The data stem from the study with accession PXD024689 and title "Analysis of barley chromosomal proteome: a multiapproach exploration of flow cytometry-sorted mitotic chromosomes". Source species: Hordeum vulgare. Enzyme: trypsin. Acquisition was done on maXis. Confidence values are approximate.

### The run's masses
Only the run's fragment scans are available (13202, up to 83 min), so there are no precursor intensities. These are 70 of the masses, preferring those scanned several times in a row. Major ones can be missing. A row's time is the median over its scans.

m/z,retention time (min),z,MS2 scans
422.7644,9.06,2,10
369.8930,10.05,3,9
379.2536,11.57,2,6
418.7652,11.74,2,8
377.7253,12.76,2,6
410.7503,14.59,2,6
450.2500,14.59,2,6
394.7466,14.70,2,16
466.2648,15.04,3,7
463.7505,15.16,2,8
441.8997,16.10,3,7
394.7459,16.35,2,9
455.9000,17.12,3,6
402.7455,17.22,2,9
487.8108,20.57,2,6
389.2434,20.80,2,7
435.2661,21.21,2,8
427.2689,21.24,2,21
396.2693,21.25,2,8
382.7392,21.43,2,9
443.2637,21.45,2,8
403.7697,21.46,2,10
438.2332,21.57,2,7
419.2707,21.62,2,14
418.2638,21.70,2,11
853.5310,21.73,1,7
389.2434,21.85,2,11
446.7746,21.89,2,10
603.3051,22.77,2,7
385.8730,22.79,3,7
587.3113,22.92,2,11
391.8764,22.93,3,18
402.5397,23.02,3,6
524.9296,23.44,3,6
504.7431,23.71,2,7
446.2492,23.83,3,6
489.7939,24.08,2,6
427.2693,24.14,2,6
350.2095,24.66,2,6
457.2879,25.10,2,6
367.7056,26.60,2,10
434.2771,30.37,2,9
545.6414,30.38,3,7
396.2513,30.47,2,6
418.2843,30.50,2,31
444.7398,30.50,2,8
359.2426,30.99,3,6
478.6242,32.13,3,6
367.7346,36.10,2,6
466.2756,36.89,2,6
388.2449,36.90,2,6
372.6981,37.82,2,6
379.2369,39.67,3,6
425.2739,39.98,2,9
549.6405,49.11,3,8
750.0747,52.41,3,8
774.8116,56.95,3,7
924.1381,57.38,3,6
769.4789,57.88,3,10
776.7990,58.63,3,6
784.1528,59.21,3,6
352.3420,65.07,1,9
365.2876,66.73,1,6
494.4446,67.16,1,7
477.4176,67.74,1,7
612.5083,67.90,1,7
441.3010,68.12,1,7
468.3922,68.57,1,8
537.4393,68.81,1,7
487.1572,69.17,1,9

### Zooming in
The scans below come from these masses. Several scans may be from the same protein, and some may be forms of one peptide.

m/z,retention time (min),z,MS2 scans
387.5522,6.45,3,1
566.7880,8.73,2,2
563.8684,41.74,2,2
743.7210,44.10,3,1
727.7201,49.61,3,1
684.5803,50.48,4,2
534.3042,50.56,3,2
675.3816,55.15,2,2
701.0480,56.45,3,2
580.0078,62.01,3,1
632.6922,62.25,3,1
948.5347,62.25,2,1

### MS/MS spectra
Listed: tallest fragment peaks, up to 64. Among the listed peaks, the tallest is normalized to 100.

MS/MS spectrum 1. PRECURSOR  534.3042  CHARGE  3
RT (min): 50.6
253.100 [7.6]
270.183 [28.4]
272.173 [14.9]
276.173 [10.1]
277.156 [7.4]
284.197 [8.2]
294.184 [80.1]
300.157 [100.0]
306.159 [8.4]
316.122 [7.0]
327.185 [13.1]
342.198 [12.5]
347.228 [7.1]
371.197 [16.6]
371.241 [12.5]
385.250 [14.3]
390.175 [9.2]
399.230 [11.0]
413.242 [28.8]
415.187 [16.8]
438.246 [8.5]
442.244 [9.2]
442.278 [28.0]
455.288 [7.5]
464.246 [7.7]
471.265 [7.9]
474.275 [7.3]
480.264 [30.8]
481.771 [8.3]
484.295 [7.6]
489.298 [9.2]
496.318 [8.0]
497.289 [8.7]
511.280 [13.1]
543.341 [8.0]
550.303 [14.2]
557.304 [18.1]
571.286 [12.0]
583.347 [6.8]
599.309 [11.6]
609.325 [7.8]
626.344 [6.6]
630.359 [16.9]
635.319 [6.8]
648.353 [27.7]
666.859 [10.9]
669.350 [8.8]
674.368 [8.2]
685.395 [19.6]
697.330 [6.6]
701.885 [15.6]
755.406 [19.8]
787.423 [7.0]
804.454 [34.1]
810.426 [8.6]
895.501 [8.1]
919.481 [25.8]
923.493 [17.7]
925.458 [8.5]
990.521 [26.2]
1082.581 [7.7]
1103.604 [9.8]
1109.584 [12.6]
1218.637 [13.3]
Best hit: VVAIDLADRPAWFK 99%
Protein: GST N-terminal domain-containing protein (LOC123448967, A0A8I6XR17)
Ions assigned: 300.157 = internal-AID; 294.184 = y2; 804.454 = y6; 480.264 = y3; 413.242 = internal-AIDL; 270.183 = b3; 648.353 = y5; 990.521 = y8; 919.481 = y7; 415.187 = internal-DLAD; 701.885 = y12++; 1218.637 = y10; 511.280 = internal-RPAW; 399.230 = internal-VAID; 276.173 = y2-H2O; 1103.604 = y9; 284.197 = internal-VAI; 277.156 = y2-NH3; 787.423 = y6-NH3

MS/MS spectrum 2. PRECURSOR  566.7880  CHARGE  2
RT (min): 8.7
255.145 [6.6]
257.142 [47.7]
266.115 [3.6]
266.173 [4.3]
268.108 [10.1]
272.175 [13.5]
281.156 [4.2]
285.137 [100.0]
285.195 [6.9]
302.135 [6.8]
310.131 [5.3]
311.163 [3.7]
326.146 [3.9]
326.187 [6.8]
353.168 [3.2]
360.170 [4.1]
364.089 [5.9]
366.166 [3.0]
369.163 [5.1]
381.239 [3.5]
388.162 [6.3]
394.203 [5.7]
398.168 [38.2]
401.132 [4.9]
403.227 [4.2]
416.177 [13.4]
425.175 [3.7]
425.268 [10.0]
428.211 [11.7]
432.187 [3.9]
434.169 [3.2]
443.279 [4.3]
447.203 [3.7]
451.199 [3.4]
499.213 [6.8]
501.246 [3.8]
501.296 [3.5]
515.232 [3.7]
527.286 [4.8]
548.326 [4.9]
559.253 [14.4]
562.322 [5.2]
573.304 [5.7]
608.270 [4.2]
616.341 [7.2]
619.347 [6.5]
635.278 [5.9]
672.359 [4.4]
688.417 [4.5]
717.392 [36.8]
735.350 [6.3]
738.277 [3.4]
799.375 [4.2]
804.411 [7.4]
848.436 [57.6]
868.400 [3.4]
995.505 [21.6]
Best hit: HFMTATTAPR 99%
Protein: Eukaryotic translation initiation factor 2A (LOC123401582, A0A8I6Y2M3)
Ions assigned: 285.137 = b2; 848.436 = y8; 257.142 = a2; 398.168 = b3-H2O; 717.392 = y7; 995.505 = y9; 272.175 = y2; 416.177 = b3; 616.341 = y6; 326.187 = y3-NH3; 499.213 = b4-H2O; 255.145 = y2-NH3

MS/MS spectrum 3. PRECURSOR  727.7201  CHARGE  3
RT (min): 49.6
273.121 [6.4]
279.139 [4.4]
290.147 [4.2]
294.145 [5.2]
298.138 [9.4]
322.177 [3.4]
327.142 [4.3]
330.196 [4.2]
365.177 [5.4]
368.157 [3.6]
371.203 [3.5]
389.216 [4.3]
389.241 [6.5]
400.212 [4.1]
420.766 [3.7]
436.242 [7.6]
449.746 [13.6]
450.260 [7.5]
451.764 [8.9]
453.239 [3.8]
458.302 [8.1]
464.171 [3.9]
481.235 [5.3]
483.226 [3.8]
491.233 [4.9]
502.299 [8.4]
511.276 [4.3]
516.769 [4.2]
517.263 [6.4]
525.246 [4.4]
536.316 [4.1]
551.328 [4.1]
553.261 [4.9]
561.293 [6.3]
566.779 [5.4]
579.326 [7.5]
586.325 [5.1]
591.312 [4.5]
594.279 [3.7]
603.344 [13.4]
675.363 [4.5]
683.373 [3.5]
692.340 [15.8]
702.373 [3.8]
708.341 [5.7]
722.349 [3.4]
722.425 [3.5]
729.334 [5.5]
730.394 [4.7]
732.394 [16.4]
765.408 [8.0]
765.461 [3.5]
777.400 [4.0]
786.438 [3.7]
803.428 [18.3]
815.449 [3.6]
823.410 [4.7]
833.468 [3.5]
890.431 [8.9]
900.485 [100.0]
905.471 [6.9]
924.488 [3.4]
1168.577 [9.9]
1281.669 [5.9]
Best hit: SVLHAAWSASTGLPAETLVDR 99%
Protein: Predicted protein (LOC123406032, F2D5T2)
Ions assigned: 900.485 = y8; 803.428 = y7; 732.394 = y6; 603.344 = y5; 1168.577 = b12; 298.138 = internal-PAE; 502.299 = y4; 765.408 = b7; 579.326 = b6; 905.471 = b9-H2O; 273.121 = y2-NH3; 1281.669 = b13; 586.325 = y11++; 389.216 = y3; 290.147 = y2; 551.328 = a6; 453.239 = b9-H2O++; 371.203 = y3-H2O

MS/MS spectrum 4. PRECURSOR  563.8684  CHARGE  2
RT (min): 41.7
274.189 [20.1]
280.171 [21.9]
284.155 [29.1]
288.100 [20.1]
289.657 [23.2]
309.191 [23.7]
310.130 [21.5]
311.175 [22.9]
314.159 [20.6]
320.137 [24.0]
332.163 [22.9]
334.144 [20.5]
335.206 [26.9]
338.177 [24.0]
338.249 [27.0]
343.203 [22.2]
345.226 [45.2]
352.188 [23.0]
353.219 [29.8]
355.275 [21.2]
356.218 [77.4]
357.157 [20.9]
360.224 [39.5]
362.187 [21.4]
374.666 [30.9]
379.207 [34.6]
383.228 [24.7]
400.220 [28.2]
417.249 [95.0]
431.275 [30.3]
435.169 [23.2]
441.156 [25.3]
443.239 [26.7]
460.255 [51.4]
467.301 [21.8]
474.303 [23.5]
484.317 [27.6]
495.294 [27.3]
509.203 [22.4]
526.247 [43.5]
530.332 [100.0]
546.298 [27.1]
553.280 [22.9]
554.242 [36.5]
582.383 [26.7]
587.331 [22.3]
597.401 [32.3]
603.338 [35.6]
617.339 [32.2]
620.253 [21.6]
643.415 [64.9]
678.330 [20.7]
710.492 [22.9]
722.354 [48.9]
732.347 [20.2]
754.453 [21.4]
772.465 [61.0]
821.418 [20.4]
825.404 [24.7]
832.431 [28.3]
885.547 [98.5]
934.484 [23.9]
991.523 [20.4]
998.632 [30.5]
Best hit: KLLEILGNVK 99%
Protein: CCR4-NOT transcription complex subunit 10 (LOC123399448, A0A8I6YR15)
Ions assigned: 530.332 = y5; 885.547 = y8; 417.249 = y4; 356.218 = internal-LLE; 643.415 = y6; 772.465 = y7; 360.224 = y3; 597.401 = b5; 998.632 = y9; 400.220 = y4-NH3; 484.317 = b4; 338.249 = b3-NH3; 710.492 = b6; 343.203 = y3-NH3; 754.453 = y7-H2O; 355.275 = b3

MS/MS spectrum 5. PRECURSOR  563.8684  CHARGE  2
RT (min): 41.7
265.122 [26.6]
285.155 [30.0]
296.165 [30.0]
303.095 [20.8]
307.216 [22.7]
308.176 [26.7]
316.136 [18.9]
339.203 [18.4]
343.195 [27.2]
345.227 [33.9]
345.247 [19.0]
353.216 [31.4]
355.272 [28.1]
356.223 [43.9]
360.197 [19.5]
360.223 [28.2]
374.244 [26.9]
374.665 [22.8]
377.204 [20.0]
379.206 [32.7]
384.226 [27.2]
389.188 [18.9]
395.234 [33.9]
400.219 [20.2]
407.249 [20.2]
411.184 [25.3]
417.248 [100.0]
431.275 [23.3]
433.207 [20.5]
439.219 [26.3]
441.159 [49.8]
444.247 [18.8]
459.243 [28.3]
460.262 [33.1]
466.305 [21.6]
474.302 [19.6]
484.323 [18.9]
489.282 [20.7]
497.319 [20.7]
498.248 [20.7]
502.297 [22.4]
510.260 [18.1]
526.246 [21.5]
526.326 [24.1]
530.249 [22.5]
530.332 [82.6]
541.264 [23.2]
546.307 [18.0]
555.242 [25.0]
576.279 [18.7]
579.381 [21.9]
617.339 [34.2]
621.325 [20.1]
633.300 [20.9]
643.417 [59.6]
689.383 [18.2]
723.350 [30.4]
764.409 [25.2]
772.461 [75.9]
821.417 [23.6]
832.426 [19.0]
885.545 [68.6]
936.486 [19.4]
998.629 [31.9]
The same precursor as scan 4 and at about the same time. The peaks in common include scan 4's b3, y3, y4, y5, y6, y7, y8 and y9.
Best hit: KLLEILGNVK 99%
Protein: CCR4-NOT transcription complex subunit 10 (LOC123399448, A0A8I6YR15)
Ions assigned: 417.248 = y4; 530.332 = y5; 772.461 = y7; 885.545 = y8; 643.417 = y6; 356.223 = internal-LLE; 998.629 = y9; 285.155 = internal-LGN; 360.223 = y3; 355.272 = b3; 384.226 = internal-LGNV; 466.305 = b4-H2O; 400.219 = y4-NH3

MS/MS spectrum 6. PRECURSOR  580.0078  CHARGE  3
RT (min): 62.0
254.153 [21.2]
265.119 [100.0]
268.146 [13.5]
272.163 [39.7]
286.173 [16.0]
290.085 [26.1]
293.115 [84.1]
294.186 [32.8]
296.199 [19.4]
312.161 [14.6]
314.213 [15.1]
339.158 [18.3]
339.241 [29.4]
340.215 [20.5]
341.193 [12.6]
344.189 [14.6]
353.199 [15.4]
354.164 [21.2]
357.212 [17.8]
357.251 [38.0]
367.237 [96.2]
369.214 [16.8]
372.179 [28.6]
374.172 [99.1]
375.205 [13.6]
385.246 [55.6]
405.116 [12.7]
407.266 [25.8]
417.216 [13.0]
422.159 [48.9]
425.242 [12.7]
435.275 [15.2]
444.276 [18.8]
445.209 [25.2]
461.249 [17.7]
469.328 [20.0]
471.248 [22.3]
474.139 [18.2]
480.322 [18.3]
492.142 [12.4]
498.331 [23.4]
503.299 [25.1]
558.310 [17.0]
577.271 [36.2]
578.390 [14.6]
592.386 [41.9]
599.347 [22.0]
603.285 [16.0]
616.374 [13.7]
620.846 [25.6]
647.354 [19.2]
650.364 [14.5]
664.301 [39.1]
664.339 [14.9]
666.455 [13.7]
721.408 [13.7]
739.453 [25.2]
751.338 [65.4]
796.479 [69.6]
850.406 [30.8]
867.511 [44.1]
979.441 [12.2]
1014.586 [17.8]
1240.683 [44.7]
Best hit: LLSAIPEFAGFGKLFK 99%
Protein: Coatomer subunit gamma (LOC123431407, A0A8I6WCB5)
Ions assigned: 374.172 = internal-PEF; 367.237 = b4-H2O; 796.479 = y7; 385.246 = b4; 1240.683 = y11; 867.511 = y8; 592.386 = y5; 272.163 = internal-LSA; 357.251 = a4; 294.186 = y2; 407.266 = y3; 620.846 = y11++; 445.209 = internal-PEFA; 739.453 = y6; 498.331 = b5; 254.153 = internal-LSA-H2O; 296.199 = b3-H2O; 480.322 = b5-H2O; 1014.586 = y9; 369.214 = internal-SAIP; 314.213 = b3

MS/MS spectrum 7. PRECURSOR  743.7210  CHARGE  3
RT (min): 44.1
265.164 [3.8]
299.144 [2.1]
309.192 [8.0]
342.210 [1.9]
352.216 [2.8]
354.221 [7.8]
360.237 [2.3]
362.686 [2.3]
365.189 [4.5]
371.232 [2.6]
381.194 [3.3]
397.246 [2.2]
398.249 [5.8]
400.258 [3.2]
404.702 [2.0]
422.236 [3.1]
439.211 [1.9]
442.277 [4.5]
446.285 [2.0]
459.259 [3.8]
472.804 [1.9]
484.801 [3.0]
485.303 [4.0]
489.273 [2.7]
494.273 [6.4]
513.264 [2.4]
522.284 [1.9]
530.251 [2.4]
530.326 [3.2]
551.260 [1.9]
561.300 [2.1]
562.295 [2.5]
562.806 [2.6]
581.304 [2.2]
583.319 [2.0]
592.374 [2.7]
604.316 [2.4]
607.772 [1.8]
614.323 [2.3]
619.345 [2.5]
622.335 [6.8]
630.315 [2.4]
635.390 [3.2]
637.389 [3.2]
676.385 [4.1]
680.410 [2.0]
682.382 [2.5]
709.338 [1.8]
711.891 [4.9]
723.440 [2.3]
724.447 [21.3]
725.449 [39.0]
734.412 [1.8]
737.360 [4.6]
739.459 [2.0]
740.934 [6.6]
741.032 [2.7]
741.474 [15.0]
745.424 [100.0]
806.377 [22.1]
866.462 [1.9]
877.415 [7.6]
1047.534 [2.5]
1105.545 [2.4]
Best hit: HTAALQDKLFGGLAPTGGEMSK 90%
Protein: Eukaryotic translation initiation factor 2A (LOC123401582, A0A8I6Y2M3)
Ions assigned: 806.377 = y8; 877.415 = y9; 622.335 = b6; 494.273 = b5; 737.360 = b7; 365.189 = y3; 381.194 = b4; 1047.534 = y11; 604.316 = b6-H2O; 583.319 = b11-NH3++; 551.260 = y5; 439.211 = y9++; 709.338 = y7

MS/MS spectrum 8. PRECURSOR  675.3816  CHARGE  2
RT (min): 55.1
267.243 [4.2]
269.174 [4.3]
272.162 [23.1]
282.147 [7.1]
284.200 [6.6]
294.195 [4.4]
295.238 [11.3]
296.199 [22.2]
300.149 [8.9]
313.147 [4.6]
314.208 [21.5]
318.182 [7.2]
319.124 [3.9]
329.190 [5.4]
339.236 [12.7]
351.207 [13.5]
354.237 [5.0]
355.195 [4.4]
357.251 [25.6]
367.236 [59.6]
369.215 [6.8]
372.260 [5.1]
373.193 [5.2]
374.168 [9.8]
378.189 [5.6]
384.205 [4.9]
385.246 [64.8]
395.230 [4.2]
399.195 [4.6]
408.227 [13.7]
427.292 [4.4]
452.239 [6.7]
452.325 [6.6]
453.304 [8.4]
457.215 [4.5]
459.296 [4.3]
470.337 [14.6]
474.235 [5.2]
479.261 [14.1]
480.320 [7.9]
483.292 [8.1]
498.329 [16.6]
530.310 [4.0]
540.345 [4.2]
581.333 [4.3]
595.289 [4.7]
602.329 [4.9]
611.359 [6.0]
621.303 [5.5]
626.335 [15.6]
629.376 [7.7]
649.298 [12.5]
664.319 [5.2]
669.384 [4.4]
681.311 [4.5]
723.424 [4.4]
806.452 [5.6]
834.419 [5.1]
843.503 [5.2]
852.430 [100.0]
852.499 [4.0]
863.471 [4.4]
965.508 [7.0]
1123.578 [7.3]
Against scan 6, this peptide measures about 388.25 Da lighter. Recurring here: scan 6's b3, b4 and b5. Shifted by that mass: that scan's y6 to 351.207 (y3 here), y7 to 408.227 (y4 here), y8 to 479.261 (y5 here), y9 to 626.335 (y6 here), y11 to 852.430 (y8 here).
Best hit: LLSAIPEFAGFGK 99%
Protein: Coatomer subunit gamma (LOC123431407, A0A8I6WCB5)
Ions assigned: 852.430 = y8; 385.246 = b4; 367.236 = b4-H2O; 357.251 = a4; 272.162 = internal-LSA; 296.199 = b3-H2O; 314.208 = b3; 498.329 = b5; 626.335 = y6; 470.337 = a5; 479.261 = y5; 408.227 = y4; 351.207 = y3; 649.298 = internal-PEFAGF; 480.320 = b5-H2O; 1123.578 = y11; 965.508 = y9; 369.215 = internal-SAIP; 378.189 = y7++; 834.419 = y8-H2O

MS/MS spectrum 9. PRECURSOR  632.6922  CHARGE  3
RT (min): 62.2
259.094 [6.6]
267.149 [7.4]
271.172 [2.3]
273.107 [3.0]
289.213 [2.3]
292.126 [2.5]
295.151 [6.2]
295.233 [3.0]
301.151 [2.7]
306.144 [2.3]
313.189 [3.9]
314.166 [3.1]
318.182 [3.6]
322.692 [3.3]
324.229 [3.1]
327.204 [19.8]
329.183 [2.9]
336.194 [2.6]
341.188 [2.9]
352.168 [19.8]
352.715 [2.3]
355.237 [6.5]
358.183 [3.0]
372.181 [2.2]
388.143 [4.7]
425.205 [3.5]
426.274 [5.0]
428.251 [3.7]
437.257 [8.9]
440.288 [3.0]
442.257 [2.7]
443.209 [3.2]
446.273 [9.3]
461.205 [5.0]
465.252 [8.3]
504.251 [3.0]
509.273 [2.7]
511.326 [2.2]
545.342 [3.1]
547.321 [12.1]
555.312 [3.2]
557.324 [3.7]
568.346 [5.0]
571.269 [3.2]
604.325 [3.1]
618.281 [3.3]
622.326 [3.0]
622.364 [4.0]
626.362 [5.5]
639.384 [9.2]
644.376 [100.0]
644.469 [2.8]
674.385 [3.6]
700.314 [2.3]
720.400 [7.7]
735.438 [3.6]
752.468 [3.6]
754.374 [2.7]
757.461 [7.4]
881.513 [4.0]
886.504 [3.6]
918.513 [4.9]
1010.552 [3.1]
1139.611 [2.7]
Best hit: NVLLQALEEELPTGTIR 99%
Protein: Predicted protein (LOC123446972, F2DT62)
Ions assigned: 644.376 = y6; 327.204 = b3; 547.321 = y5; 446.273 = y4; 639.384 = b6; 757.461 = y7; 259.094 = internal-EE; 355.237 = internal-LLQ; 626.362 = y6-H2O; 426.274 = internal-LLQA; 568.346 = b5; 881.513 = b8; 622.364 = b6-NH3; 313.189 = internal-LQA; 735.438 = b7-NH3; 752.468 = b7; 886.504 = y8; 322.692 = y6++; 1010.552 = b9; 440.288 = b4; 1139.611 = b10; 372.181 = internal-LEE

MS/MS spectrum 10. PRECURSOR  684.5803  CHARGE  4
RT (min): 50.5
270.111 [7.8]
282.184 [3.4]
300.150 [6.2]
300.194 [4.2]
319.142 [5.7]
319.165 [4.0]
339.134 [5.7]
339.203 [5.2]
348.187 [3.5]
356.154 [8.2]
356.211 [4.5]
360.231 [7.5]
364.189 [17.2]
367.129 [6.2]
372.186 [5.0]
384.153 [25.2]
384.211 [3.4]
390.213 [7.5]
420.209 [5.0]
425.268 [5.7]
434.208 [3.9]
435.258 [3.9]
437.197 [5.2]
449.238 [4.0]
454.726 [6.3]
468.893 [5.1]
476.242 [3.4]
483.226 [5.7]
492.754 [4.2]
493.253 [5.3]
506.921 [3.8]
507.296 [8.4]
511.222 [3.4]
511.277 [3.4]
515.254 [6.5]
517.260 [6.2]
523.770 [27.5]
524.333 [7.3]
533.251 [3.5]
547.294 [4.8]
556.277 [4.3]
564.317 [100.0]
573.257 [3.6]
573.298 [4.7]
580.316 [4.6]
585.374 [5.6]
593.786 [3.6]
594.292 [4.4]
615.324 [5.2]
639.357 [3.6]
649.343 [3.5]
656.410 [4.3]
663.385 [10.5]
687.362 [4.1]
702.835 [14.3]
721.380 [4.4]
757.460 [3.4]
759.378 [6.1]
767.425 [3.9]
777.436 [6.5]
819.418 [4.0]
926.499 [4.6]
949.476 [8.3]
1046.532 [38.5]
Best hit: no confident match

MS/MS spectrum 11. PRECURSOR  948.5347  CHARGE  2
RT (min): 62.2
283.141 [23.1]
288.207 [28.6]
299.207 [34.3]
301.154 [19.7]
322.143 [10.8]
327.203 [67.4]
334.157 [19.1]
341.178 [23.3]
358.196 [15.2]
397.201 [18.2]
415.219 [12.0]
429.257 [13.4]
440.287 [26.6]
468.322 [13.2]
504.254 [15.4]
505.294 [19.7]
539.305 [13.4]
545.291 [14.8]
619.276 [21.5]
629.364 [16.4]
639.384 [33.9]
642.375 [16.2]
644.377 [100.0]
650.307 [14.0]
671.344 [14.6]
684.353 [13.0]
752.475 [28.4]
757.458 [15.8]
Same neutral mass as scan 9, at another charge and at about the same time. The peaks in common include scan 9's b3, b4, b6, b7, y6 and y7.
Best hit: NVLLQALEEELPTGTIR 90%
Protein: Predicted protein (LOC123446972, F2DT62)
Ions assigned: 644.377 = y6; 327.203 = b3; 299.207 = a3; 639.384 = b6; 288.207 = y2; 752.475 = b7; 440.287 = b4; 757.458 = y7

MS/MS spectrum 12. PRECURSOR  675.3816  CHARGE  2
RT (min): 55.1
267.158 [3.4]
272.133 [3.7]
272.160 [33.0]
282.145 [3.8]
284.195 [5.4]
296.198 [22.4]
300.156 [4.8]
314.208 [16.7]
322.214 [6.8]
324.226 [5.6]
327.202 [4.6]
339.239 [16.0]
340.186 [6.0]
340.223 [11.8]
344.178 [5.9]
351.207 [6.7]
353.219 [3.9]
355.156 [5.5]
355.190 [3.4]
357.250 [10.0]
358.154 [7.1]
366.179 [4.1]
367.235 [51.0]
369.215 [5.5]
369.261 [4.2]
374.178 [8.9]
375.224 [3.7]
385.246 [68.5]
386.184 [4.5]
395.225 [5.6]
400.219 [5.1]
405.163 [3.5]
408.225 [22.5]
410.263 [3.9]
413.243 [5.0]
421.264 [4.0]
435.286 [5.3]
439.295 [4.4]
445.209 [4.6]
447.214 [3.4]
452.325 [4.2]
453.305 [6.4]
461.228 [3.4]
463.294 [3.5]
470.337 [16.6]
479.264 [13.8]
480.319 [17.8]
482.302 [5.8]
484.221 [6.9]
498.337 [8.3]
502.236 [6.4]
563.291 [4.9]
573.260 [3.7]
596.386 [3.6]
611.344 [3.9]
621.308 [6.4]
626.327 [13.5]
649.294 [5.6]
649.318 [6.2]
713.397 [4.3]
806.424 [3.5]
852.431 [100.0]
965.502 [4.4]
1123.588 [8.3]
Same precursor as scan 8 and at about the same time. Shared peaks include that scan's b5, y3, y4, y5, y6, y8, y9 and y11.
Best hit: LLSAIPEFAGFGK 99%
Protein: Coatomer subunit gamma (LOC123431407, A0A8I6WCB5)
Ions assigned: 852.431 = y8; 385.246 = b4; 367.235 = b4-H2O; 272.160 = internal-LSA; 408.225 = y4; 296.198 = b3-H2O; 480.319 = b5-H2O; 314.208 = b3; 470.337 = a5; 479.264 = y5; 626.327 = y6; 357.250 = a4; 498.337 = b5; 1123.588 = y11; 351.207 = y3; 340.186 = internal-IPE; 369.215 = internal-SAIP; 445.209 = internal-PEFA; 965.502 = y9

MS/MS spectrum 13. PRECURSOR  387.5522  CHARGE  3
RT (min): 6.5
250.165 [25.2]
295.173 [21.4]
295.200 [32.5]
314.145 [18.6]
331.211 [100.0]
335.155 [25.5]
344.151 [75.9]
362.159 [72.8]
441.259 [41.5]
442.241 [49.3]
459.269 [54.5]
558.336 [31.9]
Best hit: SHHLQVQGVR 90%
Protein: Predicted protein (LOC123446972, F2DT62)
Ions assigned: 331.211 = y3; 344.151 = b3-H2O; 362.159 = b3; 459.269 = y4; 442.241 = y4-NH3; 441.259 = y4-H2O; 558.336 = y5

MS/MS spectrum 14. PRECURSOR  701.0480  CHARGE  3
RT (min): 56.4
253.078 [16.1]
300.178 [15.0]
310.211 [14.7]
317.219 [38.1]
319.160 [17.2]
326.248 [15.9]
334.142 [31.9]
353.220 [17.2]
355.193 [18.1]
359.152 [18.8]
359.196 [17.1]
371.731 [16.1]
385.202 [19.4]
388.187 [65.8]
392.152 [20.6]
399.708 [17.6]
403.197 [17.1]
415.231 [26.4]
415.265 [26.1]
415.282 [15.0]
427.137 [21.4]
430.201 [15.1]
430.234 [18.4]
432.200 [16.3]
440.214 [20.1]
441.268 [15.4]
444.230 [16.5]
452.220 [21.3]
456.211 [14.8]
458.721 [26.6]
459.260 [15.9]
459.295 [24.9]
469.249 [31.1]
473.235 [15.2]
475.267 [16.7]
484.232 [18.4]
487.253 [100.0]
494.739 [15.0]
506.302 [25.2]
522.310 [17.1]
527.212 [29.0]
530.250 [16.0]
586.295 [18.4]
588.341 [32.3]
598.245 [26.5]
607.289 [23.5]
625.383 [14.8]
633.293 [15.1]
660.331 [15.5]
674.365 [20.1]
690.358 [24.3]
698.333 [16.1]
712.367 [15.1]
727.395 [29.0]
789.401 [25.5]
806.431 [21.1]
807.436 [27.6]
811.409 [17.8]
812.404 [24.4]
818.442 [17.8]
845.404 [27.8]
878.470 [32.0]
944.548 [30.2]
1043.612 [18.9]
Best hit: SKGDVSAEAAAAVDKIEAALGK 90%
Protein: GST N-terminal domain-containing protein (LOC123448967, A0A8I6XR17)
Ions assigned: 487.253 = b5; 388.187 = b4; 317.219 = y3; 588.341 = y6; 469.249 = b5-H2O; 944.548 = y9; 845.404 = b9; 458.721 = b10++; 415.265 = y8++; 459.295 = y5; 1043.612 = y10; 522.310 = y10++; 459.260 = a5

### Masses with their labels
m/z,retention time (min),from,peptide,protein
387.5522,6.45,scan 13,SHHLQVQGVR,Predicted protein (F2DT62)
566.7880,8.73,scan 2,HFMTATTAPR,Eukaryotic translation initiation factor 2A (A0A8I6Y2M3)
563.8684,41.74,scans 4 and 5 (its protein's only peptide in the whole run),KLLEILGNVK,CCR4-NOT transcription complex subunit 10 (A0A8I6YR15) (rests on one peptide)
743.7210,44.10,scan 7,HTAALQDKLFGGLAPTGGEMSK,Eukaryotic translation initiation factor 2A (A0A8I6Y2M3)
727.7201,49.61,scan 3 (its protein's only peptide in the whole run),SVLHAAWSASTGLPAETLVDR,Predicted protein (F2D5T2) (rests on one peptide)
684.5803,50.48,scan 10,no label,-
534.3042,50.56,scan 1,VVAIDLADRPAWFK,GST N-terminal domain-containing protein (A0A8I6XR17)
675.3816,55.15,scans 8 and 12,LLSAIPEFAGFGK,Coatomer subunit gamma (A0A8I6WCB5)
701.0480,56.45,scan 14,SKGDVSAEAAAAVDKIEAALGK,GST N-terminal domain-containing protein (A0A8I6XR17)
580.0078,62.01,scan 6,LLSAIPEFAGFGKLFK,Coatomer subunit gamma (A0A8I6WCB5)
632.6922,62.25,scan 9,NVLLQALEEELPTGTIR,Predicted protein (F2DT62)
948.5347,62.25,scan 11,NVLLQALEEELPTGTIR,Predicted protein (F2DT62)

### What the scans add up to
- Scans 1 and 14: 2 peptides of GST N-terminal domain-containing protein (LOC123448967, A0A8I6XR17). These scans cover residues 62-75 and 144-165 of its 243 residues.
- Scans 2 and 7: 2 peptides of Eukaryotic translation initiation factor 2A (LOC123401582, A0A8I6Y2M3). These scans cover residues 372-381 and 472-493 of its 519 residues.
- Scans 6, 8 and 12: 2 peptides of Coatomer subunit gamma (LOC123431407, A0A8I6WCB5). These scans cover residues 628-643 of its 889 residues.
- Scans 9, 11 and 13: 2 peptides of Predicted protein (LOC123446972, F2DT62). These scans cover residues 73-82 and 114-130 of its 411 residues.